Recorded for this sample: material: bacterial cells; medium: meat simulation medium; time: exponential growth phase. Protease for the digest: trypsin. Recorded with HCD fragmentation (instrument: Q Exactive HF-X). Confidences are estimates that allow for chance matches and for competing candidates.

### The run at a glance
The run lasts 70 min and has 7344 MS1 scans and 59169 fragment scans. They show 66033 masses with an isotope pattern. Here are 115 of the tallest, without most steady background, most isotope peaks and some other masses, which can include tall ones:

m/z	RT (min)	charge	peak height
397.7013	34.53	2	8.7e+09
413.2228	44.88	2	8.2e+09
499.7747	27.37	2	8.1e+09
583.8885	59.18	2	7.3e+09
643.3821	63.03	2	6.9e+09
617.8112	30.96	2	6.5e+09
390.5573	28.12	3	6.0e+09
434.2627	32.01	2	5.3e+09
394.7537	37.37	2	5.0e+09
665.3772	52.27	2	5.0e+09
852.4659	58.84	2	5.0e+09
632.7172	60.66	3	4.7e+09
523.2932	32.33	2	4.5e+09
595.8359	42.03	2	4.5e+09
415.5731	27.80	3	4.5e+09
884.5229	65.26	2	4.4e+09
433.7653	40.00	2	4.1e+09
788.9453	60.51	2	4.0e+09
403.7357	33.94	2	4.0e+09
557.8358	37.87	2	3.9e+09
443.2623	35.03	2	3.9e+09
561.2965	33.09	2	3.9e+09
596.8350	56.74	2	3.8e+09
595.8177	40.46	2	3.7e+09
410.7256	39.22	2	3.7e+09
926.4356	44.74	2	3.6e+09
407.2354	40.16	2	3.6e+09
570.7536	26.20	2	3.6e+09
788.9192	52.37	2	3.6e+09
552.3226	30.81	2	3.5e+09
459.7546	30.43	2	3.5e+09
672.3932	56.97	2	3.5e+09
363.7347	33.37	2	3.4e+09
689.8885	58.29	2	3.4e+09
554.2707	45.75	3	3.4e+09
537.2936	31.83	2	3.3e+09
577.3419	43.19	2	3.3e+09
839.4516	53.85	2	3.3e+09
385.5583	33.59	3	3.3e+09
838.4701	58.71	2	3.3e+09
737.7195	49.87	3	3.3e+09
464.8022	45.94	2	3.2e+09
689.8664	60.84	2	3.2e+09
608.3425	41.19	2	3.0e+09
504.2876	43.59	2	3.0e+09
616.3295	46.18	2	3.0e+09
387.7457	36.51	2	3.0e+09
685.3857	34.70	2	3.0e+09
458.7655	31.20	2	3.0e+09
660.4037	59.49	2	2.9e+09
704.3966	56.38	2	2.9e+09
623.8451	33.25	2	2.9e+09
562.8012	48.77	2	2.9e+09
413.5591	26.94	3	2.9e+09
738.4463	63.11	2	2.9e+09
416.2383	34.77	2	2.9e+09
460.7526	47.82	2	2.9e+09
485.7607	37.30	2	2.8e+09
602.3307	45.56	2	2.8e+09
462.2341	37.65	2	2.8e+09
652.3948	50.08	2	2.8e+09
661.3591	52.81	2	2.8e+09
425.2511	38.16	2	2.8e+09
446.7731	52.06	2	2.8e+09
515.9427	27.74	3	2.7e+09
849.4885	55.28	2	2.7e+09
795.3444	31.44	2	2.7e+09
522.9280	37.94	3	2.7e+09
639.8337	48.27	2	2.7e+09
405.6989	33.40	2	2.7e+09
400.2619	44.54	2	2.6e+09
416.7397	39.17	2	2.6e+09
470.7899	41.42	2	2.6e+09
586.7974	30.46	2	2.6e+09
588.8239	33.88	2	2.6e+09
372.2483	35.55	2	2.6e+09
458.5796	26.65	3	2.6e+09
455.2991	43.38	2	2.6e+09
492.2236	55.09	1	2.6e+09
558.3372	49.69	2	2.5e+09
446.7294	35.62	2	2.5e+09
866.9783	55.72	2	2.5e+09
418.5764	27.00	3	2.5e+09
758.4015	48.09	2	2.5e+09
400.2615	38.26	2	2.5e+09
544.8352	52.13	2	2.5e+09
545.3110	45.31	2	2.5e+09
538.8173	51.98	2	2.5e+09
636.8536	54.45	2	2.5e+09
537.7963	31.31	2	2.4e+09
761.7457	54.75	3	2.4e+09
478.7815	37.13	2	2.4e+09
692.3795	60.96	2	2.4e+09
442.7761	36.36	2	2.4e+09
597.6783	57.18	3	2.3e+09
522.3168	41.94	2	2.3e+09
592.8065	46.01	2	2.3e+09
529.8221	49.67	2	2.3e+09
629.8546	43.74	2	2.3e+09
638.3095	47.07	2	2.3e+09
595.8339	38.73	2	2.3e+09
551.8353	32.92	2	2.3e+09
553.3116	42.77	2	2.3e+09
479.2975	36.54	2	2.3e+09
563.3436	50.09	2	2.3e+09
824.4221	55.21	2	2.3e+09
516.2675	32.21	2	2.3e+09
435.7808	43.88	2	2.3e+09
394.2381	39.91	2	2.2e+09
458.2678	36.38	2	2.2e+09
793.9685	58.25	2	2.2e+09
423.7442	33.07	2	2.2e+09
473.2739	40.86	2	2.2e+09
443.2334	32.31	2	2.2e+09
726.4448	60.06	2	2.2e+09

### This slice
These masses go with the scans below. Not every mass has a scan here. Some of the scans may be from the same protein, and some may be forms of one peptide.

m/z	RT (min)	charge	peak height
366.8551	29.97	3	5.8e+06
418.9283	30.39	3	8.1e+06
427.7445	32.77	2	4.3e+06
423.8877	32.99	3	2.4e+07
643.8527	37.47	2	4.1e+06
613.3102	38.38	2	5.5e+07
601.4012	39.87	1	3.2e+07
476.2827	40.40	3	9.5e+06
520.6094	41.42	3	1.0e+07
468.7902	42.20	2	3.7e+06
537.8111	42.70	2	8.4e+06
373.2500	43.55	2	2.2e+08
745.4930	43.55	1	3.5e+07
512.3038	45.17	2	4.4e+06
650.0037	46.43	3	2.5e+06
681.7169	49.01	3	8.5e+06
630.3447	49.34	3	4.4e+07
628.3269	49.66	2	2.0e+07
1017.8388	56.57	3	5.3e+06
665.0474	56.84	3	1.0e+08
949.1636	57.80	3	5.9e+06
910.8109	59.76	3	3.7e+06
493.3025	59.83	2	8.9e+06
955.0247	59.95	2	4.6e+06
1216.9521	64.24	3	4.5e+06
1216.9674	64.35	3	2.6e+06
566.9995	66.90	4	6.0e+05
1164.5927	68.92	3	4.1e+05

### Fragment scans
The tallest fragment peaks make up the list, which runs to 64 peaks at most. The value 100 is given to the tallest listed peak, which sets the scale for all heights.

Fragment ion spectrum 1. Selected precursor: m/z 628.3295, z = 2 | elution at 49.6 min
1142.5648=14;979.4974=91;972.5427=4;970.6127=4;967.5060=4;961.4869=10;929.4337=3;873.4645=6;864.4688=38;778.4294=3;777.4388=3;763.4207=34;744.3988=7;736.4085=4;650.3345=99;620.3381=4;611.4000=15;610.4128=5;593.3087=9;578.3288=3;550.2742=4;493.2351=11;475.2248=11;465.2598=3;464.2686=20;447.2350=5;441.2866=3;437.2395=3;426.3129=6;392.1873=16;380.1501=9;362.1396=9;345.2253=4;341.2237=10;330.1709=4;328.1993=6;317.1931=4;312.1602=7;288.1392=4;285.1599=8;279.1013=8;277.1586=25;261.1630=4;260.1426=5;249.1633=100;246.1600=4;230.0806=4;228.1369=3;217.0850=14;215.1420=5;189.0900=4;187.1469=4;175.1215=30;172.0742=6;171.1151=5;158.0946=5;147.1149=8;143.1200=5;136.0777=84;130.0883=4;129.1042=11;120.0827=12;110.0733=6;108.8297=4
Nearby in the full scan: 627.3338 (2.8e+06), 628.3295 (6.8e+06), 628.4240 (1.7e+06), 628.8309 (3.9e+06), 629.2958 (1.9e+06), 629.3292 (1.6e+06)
Identified fragments: 175.12 (y1 +R), 246.16 (y2 +A), 464.27 (y4 +FA), 593.31 (y5 +E), 650.33 (y6 +G), 763.42 (y7 +L), 864.47 (y8 +T), 979.50 (y9 +D), 1142.56 (y10 +Y), 277.16 (b2 +LY), 392.19 (b3 +D), 493.24 (b4 +T), 158.09 (y1-NH3), 961.49 (y9-H2O), 475.22 (b4-H2O), 249.16 (a2), 143.12 (int(LG-CO)), 171.12 (int(LG)), 187.15 (int(TL-CO)), 189.09 (int(DT-CO)), 215.14 (int(TL)), 217.09 (int(DT)), 279.10 (int(YD)), 312.16 (int(DTL-H2O)), 330.17 (int(DTL)), 362.14 (int(YDT-H2O)), 380.15 (int(YDT)), 120.08 (F immonium), 136.08 (Y immonium)
Likeliest peptide: LYDTLGEFAAR
Match confidence: high

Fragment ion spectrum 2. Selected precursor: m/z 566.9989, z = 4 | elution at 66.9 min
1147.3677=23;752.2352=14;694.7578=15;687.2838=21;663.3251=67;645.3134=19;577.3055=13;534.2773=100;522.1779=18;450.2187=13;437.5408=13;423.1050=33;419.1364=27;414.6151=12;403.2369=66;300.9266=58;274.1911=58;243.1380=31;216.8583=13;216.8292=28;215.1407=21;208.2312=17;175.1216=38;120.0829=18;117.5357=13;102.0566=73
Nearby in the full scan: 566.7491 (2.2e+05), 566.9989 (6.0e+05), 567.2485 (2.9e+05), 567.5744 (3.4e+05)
Identified fragments: no ion series assigned
Likeliest peptide: unknown

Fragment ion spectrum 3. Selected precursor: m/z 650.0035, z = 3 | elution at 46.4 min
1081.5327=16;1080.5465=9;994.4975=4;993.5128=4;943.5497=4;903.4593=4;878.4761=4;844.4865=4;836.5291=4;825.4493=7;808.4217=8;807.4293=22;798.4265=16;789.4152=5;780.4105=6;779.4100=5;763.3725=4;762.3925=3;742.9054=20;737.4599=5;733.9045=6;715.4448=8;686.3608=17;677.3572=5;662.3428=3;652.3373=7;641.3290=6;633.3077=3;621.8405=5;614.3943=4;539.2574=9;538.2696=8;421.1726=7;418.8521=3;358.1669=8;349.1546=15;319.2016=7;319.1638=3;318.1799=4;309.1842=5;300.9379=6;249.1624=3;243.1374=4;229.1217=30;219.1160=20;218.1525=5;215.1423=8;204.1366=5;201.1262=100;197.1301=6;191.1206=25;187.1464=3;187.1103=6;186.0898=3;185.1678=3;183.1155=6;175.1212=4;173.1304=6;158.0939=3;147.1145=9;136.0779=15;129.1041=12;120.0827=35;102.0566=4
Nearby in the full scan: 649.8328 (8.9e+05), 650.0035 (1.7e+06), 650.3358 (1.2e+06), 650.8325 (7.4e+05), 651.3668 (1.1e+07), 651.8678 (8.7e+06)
Identified fragments: no ion series assigned
Likeliest peptide: no reliable match

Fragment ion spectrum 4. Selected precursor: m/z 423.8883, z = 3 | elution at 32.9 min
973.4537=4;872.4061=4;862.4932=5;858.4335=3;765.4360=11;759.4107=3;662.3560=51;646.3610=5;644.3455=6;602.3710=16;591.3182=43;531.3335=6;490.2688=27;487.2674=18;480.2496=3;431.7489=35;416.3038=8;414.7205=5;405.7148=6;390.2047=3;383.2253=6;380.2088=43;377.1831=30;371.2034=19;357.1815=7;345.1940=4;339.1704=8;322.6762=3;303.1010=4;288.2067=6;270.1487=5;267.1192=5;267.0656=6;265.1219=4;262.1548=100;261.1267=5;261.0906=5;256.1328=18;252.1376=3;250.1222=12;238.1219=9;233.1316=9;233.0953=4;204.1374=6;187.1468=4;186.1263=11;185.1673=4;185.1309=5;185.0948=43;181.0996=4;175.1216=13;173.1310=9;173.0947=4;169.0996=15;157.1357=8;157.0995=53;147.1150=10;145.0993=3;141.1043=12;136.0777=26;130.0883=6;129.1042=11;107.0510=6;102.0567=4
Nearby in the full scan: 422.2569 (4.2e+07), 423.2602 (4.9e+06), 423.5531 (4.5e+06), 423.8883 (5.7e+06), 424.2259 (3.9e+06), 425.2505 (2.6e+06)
Identified fragments: 175.12 (y1 +R), 288.21 (y2 +I), 416.30 (y3 +K), 531.33 (y4 +D), 602.37 (y5 +A), 765.44 (y6 +Y), 383.23 (y6²⁺), 862.49 (y7 +P), 431.75 (y7²⁺), 487.27 (y8-H2O²⁺), 261.09 (b2-NH3), 250.12 (a2), 102.06 (E immonium), 136.08 (Y immonium)
Likeliest peptide: NYEPYADKIR as its M+1 isotope
Match confidence: high

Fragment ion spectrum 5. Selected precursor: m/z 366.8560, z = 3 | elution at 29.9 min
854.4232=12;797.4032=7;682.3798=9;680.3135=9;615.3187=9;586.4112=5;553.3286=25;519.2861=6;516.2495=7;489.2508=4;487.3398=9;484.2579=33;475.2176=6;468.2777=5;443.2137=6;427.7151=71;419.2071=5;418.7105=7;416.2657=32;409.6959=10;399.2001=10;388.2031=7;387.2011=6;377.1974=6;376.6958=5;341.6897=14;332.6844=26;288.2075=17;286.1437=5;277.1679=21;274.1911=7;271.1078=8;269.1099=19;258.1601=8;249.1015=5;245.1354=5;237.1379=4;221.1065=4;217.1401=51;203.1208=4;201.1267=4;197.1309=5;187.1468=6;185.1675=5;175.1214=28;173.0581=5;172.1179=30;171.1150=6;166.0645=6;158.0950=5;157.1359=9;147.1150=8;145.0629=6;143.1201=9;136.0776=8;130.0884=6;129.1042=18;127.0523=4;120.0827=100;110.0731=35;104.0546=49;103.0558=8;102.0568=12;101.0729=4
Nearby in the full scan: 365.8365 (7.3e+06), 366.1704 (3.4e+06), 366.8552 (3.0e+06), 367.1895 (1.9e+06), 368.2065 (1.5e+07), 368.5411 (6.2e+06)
Identified fragments: 175.12 (y1 +R), 288.21 (y2 +I), 416.27 (y3 +Q), 553.33 (y4 +H), 277.17 (y4²⁺), 341.69 (y5²⁺ +E), 797.40 (y6 +D), 399.20 (y6²⁺), 854.42 (y7 +G), 427.72 (y7²⁺), 484.26 (y8²⁺ +L), 245.14 (b2 +ML), 158.10 (y1-NH3), 332.68 (y5-H2O²⁺), 418.71 (y7-H2O²⁺), 217.14 (a2), 143.12 (int(LG-CO)), 145.06 (int(GD-CO)), 171.12 (int(LG)), 173.06 (int(GD)), 286.14 (int(LGD)), 101.07 (Q immonium), 102.06 (E immonium), 104.05 (M immonium), 110.07 (H immonium)
Likeliest peptide: MLGDEHQIR
Match confidence: high

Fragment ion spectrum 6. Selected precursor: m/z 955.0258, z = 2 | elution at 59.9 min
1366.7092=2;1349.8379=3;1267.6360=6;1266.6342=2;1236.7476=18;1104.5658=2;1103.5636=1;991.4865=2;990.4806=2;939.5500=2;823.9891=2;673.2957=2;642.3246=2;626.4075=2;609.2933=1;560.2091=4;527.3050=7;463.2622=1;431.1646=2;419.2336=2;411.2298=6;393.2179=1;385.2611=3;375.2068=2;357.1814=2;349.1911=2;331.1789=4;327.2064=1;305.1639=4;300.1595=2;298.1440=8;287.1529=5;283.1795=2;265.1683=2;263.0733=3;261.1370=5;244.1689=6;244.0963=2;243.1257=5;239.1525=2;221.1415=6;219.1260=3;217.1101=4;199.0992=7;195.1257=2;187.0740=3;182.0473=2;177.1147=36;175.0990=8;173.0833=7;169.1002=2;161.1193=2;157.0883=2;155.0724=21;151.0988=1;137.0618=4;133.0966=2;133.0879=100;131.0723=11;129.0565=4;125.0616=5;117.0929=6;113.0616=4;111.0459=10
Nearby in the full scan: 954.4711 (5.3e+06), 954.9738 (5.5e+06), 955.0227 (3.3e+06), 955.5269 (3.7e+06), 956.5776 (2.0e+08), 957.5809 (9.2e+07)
Identified fragments: 385.26 (y3 +PIR), 626.41 (y6 +GAI), 1236.75 (y12), 1349.84 (y13 +L), 823.99 (y16²⁺ +PAE), 263.07 (b2 +DM[Oxidation]), 431.16 (b4 +PA), 560.21 (b5 +E), 673.30 (b6 +L), 609.29 (b6-CH4SO)
Likeliest peptide: DM[Oxidation]PAELPGELTIGAIPIR
Match confidence: fairly high
Probable second peptide in the scan: GEIDQVYLNFSDPWPK (2+, m/z 954.47): 187.07 (b2), 244.17 (y2), 300.16 (b3), 527.31 (y4), 990.48 (y8), 1103.56 (y9), 1266.63 (y10)

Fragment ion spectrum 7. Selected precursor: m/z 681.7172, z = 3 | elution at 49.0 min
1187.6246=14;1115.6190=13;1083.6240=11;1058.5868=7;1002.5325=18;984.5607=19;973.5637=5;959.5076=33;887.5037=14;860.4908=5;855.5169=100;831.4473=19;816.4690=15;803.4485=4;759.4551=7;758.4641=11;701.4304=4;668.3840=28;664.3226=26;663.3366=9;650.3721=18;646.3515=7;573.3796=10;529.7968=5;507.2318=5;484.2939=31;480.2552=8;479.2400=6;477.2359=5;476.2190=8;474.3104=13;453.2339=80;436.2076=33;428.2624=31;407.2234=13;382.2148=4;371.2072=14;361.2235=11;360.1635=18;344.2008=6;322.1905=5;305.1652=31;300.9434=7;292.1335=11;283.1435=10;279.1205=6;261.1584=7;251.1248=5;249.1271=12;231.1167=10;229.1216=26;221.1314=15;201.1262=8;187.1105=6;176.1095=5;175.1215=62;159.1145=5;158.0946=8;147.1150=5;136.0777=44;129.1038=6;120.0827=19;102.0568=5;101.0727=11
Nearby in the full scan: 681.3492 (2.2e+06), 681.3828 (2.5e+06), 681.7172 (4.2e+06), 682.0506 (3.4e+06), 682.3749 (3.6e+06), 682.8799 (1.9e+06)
Identified fragments: 147.12 (y1 +K), 959.51 (y8), 1058.59 (y9 +V), 529.80 (y9²⁺), 201.13 (b2 +LS), 984.56 (b9), 1083.62 (b10 +V), 129.10 (y1-H2O), 407.22 (y7-NH3²⁺), 101.07 (Q immonium), 102.06 (E immonium)
Likeliest peptide: LSVSERLAQVEQELAELK as its M+1 isotope
Match confidence: very low

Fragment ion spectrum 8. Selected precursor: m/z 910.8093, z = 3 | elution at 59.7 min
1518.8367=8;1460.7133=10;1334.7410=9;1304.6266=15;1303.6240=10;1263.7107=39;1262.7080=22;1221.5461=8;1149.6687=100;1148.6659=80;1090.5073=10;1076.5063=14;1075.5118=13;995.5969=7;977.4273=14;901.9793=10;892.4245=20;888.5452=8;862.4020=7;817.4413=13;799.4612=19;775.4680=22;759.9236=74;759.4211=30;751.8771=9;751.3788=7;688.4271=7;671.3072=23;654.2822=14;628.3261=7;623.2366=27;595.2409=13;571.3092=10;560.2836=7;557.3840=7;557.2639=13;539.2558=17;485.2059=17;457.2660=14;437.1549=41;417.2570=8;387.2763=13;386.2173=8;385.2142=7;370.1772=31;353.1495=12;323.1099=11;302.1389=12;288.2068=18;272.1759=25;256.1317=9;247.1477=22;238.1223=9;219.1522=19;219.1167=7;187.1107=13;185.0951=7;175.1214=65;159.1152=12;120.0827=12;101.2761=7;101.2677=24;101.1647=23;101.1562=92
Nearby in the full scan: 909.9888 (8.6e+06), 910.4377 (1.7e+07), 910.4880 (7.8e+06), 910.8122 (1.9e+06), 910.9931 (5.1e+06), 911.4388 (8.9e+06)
Identified fragments: no ion series assigned
Likeliest peptide: unknown

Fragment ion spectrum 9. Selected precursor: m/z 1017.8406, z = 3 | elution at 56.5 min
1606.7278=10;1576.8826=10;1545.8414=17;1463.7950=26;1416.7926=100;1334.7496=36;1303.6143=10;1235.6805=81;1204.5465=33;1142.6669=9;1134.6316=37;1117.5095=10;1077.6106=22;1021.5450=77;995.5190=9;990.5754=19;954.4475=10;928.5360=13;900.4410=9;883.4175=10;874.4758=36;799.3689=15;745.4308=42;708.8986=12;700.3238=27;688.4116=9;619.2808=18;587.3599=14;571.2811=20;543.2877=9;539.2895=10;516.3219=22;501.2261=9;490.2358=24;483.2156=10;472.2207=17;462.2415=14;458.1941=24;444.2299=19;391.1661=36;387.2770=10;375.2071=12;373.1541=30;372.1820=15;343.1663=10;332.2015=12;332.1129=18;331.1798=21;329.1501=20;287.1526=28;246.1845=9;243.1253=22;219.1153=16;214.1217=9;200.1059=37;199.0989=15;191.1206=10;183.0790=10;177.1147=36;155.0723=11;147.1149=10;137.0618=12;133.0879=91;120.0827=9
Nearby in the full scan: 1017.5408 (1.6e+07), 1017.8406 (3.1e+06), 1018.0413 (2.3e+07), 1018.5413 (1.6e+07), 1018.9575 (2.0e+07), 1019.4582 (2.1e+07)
Identified fragments: 387.28 (y3 +VLR), 928.54 (y8), 1142.67 (y10 +TL), 219.12 (b2 +AF), 332.20 (b3 +L), 1117.51 (b21-H2O²⁺), 191.12 (a2), 120.08 (F immonium)
Likeliest peptide: AFLAEMEGSC[Carbamidomethyl]HMPVGGYATLENQGIVLR as its M+1 isotope
Match confidence: very low

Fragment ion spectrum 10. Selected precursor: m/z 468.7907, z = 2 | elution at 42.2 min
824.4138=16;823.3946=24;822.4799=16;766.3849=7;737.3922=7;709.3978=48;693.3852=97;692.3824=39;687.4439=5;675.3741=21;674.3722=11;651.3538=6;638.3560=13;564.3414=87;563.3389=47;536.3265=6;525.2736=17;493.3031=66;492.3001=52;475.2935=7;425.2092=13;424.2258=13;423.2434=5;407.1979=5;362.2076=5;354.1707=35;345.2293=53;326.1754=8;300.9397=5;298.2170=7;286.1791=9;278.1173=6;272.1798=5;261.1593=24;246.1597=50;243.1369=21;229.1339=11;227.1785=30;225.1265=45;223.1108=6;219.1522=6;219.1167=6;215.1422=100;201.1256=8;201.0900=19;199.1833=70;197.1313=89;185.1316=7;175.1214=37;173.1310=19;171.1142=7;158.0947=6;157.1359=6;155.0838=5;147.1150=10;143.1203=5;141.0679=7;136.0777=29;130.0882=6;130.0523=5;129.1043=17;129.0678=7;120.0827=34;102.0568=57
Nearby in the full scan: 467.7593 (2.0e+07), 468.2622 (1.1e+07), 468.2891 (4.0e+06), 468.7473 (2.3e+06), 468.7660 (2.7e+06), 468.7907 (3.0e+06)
Identified fragments: 147.12 (y1 +K), 475.29 (y4 +AKE), 638.36 (y5 +Y), 709.40 (y6 +A), 822.48 (y7 +L), 227.18 (b2 +LL), 298.22 (b3 +A), 129.10 (y1-H2O), 130.09 (y1-NH3), 199.18 (a2), 102.06 (E immonium), 136.08 (Y immonium)
Likeliest peptide: LLAYAKEK as its M+1 isotope
Match confidence: medium

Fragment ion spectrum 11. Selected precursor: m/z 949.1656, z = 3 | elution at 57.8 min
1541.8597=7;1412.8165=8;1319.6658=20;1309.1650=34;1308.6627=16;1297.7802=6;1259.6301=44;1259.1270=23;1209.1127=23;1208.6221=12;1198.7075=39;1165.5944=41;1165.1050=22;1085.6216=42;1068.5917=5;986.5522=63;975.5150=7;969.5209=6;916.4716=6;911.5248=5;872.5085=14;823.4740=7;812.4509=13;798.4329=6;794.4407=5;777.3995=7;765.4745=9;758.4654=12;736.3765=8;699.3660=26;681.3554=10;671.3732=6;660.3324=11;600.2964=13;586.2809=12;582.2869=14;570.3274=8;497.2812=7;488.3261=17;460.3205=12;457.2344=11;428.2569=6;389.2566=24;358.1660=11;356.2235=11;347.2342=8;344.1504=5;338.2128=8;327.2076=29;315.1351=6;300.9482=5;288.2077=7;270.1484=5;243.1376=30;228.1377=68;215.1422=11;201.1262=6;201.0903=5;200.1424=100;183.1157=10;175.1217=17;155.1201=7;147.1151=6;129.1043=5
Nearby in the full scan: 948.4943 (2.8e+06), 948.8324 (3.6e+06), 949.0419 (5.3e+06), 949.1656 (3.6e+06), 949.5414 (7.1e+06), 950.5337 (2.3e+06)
Identified fragments: no ion series assigned
Likeliest peptide: no reliable match

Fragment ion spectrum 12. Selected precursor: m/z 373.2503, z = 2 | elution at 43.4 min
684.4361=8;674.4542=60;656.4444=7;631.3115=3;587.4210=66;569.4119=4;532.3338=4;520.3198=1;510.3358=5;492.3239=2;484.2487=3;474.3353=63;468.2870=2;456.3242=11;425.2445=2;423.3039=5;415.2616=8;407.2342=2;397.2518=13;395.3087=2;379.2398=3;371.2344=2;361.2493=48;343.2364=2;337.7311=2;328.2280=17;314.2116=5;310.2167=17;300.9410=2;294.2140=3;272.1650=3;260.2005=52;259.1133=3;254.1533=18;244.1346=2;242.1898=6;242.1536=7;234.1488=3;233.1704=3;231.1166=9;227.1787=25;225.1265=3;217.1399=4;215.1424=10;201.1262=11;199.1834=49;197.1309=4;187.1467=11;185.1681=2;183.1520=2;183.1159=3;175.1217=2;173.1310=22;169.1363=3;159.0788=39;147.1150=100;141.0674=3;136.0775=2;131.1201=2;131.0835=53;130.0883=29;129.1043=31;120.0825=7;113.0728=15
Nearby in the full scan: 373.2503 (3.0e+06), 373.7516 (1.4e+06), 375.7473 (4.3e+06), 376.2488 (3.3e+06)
Identified fragments: 147.12 (y1 +K), 260.20 (y2 +I), 361.25 (y3 +T), 474.34 (y4 +L), 587.42 (y5 +L), 294.21 (y5²⁺), 674.45 (y6 +S), 337.73 (y6²⁺), 159.08 (b2 +AS), 272.17 (b3 +L), 129.10 (y1-H2O), 130.09 (y1-NH3), 242.19 (y2-H2O), 343.24 (y3-H2O), 456.32 (y4-H2O), 569.41 (y5-H2O), 656.44 (y6-H2O), 141.07 (b2-H2O), 254.15 (b3-H2O), 468.29 (b5-H2O), 131.08 (a2), 173.13 (int(SL-CO)), 183.12 (int(SL-H2O)), 187.15 (int(LT-CO)), 197.13 (int(LT-H2O)), 199.18 (int(LL-CO)), 201.13 (int(SL)), 215.14 (int(LT)), 227.18 (int(LL)), 310.22 (int(LLT-H2O)), 314.21 (int(SLL)), 328.23 (int(LLT)), 415.26 (int(SLLT))
Likeliest peptide: ASLLTIK
Match confidence: high

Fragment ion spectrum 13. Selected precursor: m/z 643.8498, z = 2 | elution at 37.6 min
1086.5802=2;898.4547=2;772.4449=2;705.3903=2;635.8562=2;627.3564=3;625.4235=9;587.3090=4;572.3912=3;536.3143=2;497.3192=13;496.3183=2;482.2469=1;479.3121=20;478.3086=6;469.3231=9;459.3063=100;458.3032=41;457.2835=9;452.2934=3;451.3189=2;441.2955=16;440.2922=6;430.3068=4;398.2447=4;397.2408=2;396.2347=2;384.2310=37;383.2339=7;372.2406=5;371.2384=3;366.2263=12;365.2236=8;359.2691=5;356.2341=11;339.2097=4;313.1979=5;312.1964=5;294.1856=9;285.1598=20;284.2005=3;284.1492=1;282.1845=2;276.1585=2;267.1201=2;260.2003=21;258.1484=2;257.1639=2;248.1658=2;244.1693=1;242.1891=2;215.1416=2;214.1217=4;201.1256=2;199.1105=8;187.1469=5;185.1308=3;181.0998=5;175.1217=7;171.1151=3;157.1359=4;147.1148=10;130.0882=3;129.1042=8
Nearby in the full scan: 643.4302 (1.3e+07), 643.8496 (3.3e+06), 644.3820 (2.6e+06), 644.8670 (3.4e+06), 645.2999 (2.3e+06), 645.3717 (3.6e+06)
Identified fragments: 147.11 (y1 +K), 276.16 (y2 +E), 536.31 (y4 +FL), 772.44 (y6 +HV), 1086.58 (y9 +DAQ), 587.31 (y10²⁺ +S), 201.13 (b2 +IS), 898.45 (b8), 129.10 (y1-H2O), 130.09 (y1-NH3), 258.15 (y2-H2O)
Likeliest peptide: ISDAQHVFLEK
Match confidence: fairly high

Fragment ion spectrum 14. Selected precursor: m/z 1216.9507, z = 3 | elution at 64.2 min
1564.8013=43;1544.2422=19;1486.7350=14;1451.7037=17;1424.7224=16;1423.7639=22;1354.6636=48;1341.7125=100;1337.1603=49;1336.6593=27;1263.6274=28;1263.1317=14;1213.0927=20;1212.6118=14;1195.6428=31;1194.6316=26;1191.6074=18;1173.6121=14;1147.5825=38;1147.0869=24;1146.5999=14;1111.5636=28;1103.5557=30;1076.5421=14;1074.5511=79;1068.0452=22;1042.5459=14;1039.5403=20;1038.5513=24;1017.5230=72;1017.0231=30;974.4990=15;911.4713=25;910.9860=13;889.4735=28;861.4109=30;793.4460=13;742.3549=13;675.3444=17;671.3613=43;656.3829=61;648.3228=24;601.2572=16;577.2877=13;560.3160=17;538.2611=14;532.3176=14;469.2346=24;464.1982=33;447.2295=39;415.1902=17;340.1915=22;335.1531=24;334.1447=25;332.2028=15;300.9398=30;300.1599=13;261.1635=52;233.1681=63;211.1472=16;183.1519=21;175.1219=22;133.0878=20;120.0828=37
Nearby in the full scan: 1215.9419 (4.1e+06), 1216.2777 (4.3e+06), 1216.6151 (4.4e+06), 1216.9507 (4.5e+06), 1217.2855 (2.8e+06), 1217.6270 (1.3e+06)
Identified fragments: 175.12 (y1 +R), 335.15 (y2 +C[Carbamidomethyl]), 464.20 (y3 +E), 577.29 (y4 +I), 648.32 (y5 +A), 889.47 (y8 +GAL), 1017.52 (y9 +Q), 1074.55 (y10 +G), 1173.61 (y11 +V), 1341.71 (y13 +PA), 671.36 (y13²⁺), 1147.09 (y21²⁺), 1191.61 (b10), 1354.66 (b11 +Y), 1451.70 (b12 +P), 1564.80 (b13 +L), 1017.02 (b17²⁺), 1042.55 (b9-H2O), 1336.66 (b11-H2O), 340.19 (int(PIE)), 469.23 (int(PIEE)), 742.35 (int(PIEEC[Carbamidomethyl]L)), 120.08 (F immonium), 1147.58 (y21²⁺ iso1)
Likeliest peptide: RLGLFNETEMYPLPIEEC[Carbamidomethyl]LPAVGQGALAIEC[Carbamidomethyl]R as its M+2 isotope
Match confidence: fairly high

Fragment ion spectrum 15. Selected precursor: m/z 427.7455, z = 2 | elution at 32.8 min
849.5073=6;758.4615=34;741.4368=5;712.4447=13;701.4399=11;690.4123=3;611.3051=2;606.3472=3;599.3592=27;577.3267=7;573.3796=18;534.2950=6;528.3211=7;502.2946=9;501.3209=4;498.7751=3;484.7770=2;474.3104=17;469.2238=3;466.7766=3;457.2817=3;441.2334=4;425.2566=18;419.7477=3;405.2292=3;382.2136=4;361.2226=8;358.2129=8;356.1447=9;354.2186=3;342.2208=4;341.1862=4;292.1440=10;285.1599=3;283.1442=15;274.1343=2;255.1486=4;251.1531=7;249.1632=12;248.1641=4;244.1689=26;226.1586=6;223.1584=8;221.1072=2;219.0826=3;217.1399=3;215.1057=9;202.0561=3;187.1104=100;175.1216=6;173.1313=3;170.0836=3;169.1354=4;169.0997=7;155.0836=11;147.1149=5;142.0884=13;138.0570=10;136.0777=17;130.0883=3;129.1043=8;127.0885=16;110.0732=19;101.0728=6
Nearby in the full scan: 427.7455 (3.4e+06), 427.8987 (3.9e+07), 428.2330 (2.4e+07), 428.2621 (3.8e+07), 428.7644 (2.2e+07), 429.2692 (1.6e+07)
Identified fragments: 147.11 (y1 +K), 248.16 (y2 +T), 577.33 (y5 +ESI), 690.41 (y6 +I), 130.09 (y1-NH3), 249.16 (a2), 136.08 (Y immonium)
Likeliest peptide: YIESITK as its M+1 isotope
Match confidence: low

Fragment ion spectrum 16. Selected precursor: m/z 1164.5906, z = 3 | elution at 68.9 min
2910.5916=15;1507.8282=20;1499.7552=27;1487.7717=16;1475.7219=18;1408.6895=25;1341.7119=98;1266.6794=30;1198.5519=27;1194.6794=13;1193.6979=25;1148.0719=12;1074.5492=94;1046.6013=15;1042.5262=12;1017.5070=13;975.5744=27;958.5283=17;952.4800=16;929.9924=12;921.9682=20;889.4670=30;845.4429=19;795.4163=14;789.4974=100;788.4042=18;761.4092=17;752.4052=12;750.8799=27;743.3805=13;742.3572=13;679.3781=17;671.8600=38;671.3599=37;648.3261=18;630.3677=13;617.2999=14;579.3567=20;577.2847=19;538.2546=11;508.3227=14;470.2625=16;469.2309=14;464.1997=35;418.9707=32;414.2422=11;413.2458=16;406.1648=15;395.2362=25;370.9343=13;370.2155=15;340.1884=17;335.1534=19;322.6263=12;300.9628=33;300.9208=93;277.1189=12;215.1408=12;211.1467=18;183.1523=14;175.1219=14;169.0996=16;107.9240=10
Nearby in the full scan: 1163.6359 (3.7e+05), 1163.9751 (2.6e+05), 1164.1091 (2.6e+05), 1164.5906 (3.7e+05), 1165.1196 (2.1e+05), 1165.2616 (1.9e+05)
Identified fragments: 175.12 (y1 +R), 335.15 (y2 +C[Carbamidomethyl]), 464.20 (y3 +E), 577.28 (y4 +I), 648.33 (y5 +A), 761.41 (y6 +L), 889.47 (y8 +GA), 1074.55 (y10 +GQ), 1341.71 (y13 +PAV), 671.36 (y13²⁺), 1198.55 (b10), 1408.69 (b12 +PL), 340.19 (int(PIE)), 370.22 (int(QGAL)), 679.38 (int(PLPIEE)), 742.36 (int(PIEEC[Carbamidomethyl]L)), 671.86 (y13²⁺ iso1)
Likeliest peptide: LGLFNETEMYPLPIEEC[Carbamidomethyl]LPAVGQGALAIEC[Carbamidomethyl]R as its M+1 isotope
Match confidence: fairly high

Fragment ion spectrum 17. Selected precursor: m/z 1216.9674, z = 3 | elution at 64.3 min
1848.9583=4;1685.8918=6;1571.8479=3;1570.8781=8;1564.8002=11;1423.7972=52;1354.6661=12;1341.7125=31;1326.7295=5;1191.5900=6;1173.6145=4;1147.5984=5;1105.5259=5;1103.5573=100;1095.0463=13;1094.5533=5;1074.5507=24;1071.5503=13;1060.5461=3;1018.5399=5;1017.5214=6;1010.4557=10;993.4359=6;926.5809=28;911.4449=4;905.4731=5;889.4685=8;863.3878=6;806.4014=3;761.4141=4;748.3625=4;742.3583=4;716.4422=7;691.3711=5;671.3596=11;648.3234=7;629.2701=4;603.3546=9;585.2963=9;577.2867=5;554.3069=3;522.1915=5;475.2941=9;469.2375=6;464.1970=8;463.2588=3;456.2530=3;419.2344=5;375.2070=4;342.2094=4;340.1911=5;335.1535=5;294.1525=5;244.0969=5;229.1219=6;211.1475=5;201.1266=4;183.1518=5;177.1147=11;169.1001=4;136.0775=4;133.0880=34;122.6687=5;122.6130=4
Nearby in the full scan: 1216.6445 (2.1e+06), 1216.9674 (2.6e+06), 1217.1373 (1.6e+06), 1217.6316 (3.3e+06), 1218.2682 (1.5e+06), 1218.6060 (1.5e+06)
Identified fragments: 335.15 (y2 +C[Carbamidomethyl]R), 464.20 (y3 +E), 577.29 (y4 +I), 648.32 (y5 +A), 761.41 (y6 +L), 889.47 (y8 +GA), 1017.52 (y9 +Q), 1074.55 (y10 +G), 1173.61 (y11 +V), 1341.71 (y13 +PA), 671.36 (y13²⁺), 1060.55 (b9), 1191.59 (b10 +M), 1354.67 (b11 +Y), 1564.80 (b13 +PL), 342.21 (b6-H2O²⁺), 340.19 (int(PIE)), 375.21 (int(LFN)), 469.24 (int(PIEE)), 629.27 (int(PIEEC[Carbamidomethyl])), 742.36 (int(PIEEC[Carbamidomethyl]L)), 136.08 (Y immonium)
Likeliest peptide: RLGLFNETEMYPLPIEEC[Carbamidomethyl]LPAVGQGALAIEC[Carbamidomethyl]R as its M+2 isotope
Match confidence: fairly high

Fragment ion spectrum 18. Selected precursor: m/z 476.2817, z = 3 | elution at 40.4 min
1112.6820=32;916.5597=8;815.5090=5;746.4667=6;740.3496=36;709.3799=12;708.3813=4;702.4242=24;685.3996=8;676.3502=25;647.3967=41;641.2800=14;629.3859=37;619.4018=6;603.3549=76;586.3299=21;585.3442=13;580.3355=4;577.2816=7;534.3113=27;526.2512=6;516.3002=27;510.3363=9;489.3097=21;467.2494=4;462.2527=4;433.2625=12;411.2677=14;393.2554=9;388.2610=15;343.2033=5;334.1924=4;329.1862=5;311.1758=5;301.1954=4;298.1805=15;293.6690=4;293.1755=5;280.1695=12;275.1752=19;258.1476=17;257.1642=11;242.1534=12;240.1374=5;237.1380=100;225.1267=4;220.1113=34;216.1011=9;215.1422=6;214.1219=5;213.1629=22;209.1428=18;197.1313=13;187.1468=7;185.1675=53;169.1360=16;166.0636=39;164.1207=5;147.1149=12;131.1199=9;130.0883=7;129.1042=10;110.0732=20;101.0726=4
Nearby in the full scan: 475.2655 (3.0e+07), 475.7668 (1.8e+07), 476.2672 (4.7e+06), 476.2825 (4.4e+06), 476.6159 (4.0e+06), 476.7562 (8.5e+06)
Identified fragments: no ion series assigned
Likeliest peptide: unknown

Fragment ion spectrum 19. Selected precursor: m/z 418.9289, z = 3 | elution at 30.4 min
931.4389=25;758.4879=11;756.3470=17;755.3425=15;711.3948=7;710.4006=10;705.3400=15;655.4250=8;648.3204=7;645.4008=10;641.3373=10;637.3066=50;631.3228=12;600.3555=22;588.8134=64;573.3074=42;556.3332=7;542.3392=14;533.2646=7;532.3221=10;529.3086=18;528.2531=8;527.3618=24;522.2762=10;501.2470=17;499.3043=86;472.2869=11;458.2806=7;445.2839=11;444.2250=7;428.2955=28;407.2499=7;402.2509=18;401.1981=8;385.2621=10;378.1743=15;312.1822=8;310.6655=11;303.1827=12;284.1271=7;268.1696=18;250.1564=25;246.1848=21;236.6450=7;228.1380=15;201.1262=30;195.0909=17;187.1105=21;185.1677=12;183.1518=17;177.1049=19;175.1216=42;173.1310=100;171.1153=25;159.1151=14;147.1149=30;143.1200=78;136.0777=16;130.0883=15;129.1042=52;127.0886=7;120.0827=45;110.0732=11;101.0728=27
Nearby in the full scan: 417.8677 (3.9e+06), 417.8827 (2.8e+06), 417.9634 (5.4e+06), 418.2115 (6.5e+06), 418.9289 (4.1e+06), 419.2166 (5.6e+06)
Identified fragments: 175.12 (y1 +R), 303.18 (y2 +Q), 402.25 (y3 +V), 499.30 (y4 +P), 250.16 (y4²⁺), 600.36 (y5 +T), 428.30 (b4), 527.36 (b5 +V), 655.43 (b6 +Q), 710.40 (y6-H2O), 711.39 (y6-NH3), 532.32 (b10-NH3²⁺), 101.07 (Q immonium)
Likeliest peptide: KVTVVQTPVQR
Match confidence: high

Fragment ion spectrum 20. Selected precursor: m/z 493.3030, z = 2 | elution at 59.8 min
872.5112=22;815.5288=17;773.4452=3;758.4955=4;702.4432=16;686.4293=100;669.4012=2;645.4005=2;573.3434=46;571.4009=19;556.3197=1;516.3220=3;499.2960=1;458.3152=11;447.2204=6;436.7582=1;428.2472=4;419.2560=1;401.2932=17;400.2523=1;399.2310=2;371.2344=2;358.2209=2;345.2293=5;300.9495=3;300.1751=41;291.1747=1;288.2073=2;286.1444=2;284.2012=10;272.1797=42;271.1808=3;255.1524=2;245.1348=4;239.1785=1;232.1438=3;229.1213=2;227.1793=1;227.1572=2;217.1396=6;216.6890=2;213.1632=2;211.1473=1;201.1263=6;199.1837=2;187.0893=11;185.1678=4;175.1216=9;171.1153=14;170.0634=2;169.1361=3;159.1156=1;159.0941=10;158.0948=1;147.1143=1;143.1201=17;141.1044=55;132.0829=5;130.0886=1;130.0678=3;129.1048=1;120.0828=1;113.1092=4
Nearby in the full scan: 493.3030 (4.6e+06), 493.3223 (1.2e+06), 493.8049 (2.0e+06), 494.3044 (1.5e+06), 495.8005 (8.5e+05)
Identified fragments: 175.12 (y1 +R), 288.21 (y2 +L), 401.29 (y3 +I), 516.32 (y4 +D), 573.34 (y5 +G), 686.43 (y6 +I), 872.51 (y7 +W), 436.76 (y7²⁺), 300.18 (b2 +IW), 158.09 (y1-NH3), 271.18 (y2-NH3), 499.30 (y4-NH3), 556.32 (y5-NH3), 669.40 (y6-NH3), 428.25 (y7-NH3²⁺), 272.18 (a2), 143.12 (int(IG-CO)), 171.12 (int(IG)), 199.18 (int(IL-CO)), 201.13 (int(DI-CO)), 227.18 (int(IL)), 229.12 (int(DI)), 286.14 (int(IGD)), 399.23 (int(IGDI)), 159.09 (W immonium)
Likeliest peptide: IWIGDILR
Match confidence: high

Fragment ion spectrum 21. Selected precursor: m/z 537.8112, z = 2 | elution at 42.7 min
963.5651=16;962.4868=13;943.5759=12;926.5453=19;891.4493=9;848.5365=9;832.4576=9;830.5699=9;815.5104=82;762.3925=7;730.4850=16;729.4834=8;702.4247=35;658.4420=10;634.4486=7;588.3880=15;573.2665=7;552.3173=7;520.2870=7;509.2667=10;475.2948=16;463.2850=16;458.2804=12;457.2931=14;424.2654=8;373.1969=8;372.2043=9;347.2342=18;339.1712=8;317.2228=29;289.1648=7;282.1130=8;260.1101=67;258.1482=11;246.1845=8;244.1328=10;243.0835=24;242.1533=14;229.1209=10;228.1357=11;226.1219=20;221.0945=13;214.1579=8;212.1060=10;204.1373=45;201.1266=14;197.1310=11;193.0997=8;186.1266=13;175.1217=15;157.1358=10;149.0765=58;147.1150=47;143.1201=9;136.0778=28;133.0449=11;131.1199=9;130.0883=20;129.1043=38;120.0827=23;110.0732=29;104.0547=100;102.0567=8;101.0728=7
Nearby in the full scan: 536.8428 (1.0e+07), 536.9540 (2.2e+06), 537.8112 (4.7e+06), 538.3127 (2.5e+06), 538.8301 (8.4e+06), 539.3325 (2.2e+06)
Identified fragments: 147.12 (y1 +K), 246.18 (y2 +V), 347.23 (y3 +T), 475.29 (y4 +Q), 702.42 (y6 +NI), 815.51 (y7 +L), 943.58 (y8 +Q), 260.11 (b2 +MQ), 373.20 (b3 +L), 129.10 (y1-H2O), 130.09 (y1-NH3), 926.55 (y8-NH3), 463.29 (y8-H2O²⁺), 243.08 (b2-NH3), 201.13 (int(TV)), 214.16 (int(QL-CO)), 228.14 (int(LN)), 242.15 (int(QL)), 101.07 (Q immonium), 104.05 (M immonium)
Likeliest peptide: MQLNIQTVK
Match confidence: high

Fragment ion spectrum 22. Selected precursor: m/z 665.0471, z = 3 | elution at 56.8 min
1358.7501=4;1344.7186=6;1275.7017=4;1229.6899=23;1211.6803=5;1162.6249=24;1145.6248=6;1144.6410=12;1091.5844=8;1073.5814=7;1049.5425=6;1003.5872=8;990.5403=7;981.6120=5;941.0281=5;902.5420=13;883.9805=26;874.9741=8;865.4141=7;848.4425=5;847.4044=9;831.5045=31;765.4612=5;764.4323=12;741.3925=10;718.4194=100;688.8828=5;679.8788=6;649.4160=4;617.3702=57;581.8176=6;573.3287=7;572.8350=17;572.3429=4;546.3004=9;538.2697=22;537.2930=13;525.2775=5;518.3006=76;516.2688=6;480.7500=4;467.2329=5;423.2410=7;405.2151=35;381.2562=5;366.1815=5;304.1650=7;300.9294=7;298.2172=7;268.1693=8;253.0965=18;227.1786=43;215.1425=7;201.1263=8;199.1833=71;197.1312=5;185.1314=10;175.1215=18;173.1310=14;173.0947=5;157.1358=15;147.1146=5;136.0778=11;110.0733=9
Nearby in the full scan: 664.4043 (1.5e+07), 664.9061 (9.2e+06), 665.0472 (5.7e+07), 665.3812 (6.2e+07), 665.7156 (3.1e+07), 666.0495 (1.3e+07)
Identified fragments: 175.12 (y1 +R), 304.17 (y2 +E), 405.22 (y3 +T), 518.30 (y4 +L), 617.37 (y5 +V), 718.42 (y6 +T), 831.50 (y7 +L), 902.54 (y8 +A), 1003.59 (y9 +T), 1229.69 (y11 +PE), 1344.72 (y12 +D), 741.39 (y13²⁺ +H), 883.98 (y16²⁺ +ATI), 227.18 (b2 +LL), 298.22 (b3 +A), 649.42 (b6 +TIH), 990.54 (b9 +DPE), 1091.58 (b10 +T), 546.30 (b10²⁺), 1162.62 (b11 +A), 581.82 (b11²⁺), 1275.70 (b12 +L), 688.88 (b13²⁺ +T), 1211.68 (y11-H2O), 874.97 (y16-H2O²⁺), 381.26 (b4-H2O), 1073.58 (b10-H2O), 537.29 (b10-H2O²⁺), 1358.75 (b13-H2O), 679.88 (b13-H2O²⁺), 199.18 (a2), 157.14 (int(LA-CO)), 173.09 (int(AT)), 173.13 (int(TV-CO)), 185.13 (int(LA)), 197.13 (int(TI-H2O)), 201.13 (int(TV)), 215.14 (int(TI)), 253.10 (int(HD)), 366.18 (int(IHD)), 423.24 (int(ATIH)), 467.23 (int(TIHD)), 110.07 (H immonium)
Likeliest peptide: LLATIHDPETALTVLTER
Match confidence: high

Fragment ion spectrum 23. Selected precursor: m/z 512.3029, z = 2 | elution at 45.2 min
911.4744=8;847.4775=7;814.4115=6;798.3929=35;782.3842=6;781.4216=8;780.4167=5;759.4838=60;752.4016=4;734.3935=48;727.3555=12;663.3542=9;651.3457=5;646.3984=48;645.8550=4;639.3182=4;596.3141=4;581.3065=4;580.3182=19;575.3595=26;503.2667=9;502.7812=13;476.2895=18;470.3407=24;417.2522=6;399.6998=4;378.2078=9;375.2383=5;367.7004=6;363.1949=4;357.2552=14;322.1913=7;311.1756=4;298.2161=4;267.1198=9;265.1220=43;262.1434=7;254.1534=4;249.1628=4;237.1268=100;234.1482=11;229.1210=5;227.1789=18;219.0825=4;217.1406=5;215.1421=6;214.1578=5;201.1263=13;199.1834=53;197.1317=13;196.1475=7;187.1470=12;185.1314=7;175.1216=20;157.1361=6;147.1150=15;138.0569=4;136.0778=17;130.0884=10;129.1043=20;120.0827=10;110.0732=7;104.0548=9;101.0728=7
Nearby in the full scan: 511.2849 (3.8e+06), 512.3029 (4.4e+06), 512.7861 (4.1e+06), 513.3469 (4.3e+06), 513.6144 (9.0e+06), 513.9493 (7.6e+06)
Identified fragments: 175.12 (y1 +R), 375.24 (y3 +LS), 476.29 (y4 +T), 575.36 (y5 +V), 646.40 (y6 +A), 759.48 (y7 +L), 265.12 (b2 +TY), 378.21 (b3 +L), 237.13 (a2), 136.08 (Y immonium)
Likeliest peptide: TYLAVTLSR
Match confidence: high
Probable second peptide in the scan: LLAM[Oxidation]YLER (2+, m/z 512.79): 227.18 (b2), 298.22 (b3), 417.25 (y3), 580.32 (y4), 727.36 (y5), 798.39 (y6), 911.47 (y7)

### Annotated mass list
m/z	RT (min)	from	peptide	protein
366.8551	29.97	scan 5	MLGDEHQIR	Mga helix-turn-helix domain-containing protein (A0A1D2LYV6)
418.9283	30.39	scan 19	KVTVVQTPVQR	DUF2339 domain-containing protein (A0A1D2LCT5)
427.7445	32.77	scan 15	YIESITK as its M+1 isotope (uncertain)	deoR, if the peptide is right
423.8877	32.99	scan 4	NYEPYADKIR as its M+1 isotope	atpG
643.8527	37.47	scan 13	ISDAQHVFLEK	Mga helix-turn-helix domain-containing protein (A0A1D2LYV6)
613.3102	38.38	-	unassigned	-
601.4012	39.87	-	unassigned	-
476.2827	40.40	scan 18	unassigned	-
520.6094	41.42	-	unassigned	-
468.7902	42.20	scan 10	LLAYAKEK as its M+1 isotope (uncertain)	deoR, if the peptide is right
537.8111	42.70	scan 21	MQLNIQTVK	Mga helix-turn-helix domain-containing protein (A0A1D2LYV6)
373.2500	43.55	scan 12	ASLLTIK	atpG
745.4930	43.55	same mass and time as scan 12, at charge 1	ASLLTIK	atpG
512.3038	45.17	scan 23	TYLAVTLSR	Mga helix-turn-helix domain-containing protein (A0A1D2LYV6)
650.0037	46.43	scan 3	unassigned	-
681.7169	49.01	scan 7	LSVSERLAQVEQELAELK as its M+1 isotope (only a guess)	DUF2339 domain-containing protein (A0A1D2LCT5), if the peptide is right
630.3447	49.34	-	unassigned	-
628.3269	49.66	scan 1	LYDTLGEFAAR	deoR
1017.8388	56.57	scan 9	AFLAEMEGSC[Carbamidomethyl]HMPVGGYATLENQGIVLR as its M+1 isotope (only a guess)	hemC, if the peptide is right
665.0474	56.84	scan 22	LLATIHDPETALTVLTER	hemC
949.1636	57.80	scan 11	unassigned	-
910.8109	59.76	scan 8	unassigned	-
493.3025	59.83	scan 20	IWIGDILR	Mga helix-turn-helix domain-containing protein (A0A1D2LYV6)
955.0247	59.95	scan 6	DM[Oxidation]PAELPGELTIGAIPIR	hemC
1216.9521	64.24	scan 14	RLGLFNETEMYPLPIEEC[Carbamidomethyl]LPAVGQGALAIEC[Carbamidomethyl]R as its M+2 isotope	hemC
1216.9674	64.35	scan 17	RLGLFNETEMYPLPIEEC[Carbamidomethyl]LPAVGQGALAIEC[Carbamidomethyl]R as its M+2 isotope	hemC
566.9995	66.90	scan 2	unassigned	-
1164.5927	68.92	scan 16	LGLFNETEMYPLPIEEC[Carbamidomethyl]LPAVGQGALAIEC[Carbamidomethyl]R as its M+1 isotope	hemC

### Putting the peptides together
- Scans 4 and 12: 2 peptides of ATP synthase gamma chain (atpG, A0A1D2LG36). These scans cover residues 2-8 and 41-50 of its 287 residues.
- Scans 5, 13, 20, 21 and 23: 5 peptides of Mga helix-turn-helix domain-containing protein (CNY62_07820, A0A1D2LYV6). These scans cover residues 151-159, 209-217, 245-252, 347-355 and 411-421 of its 496 residues.
- Scans 6, 14, 16, 17 and 22: 4 peptides of Porphobilinogen deaminase (hemC, A0A1D2LKC4). These scans cover residues 83-100, 175-206 and 215-232 of its 308 residues. Scan 9 may belong here too.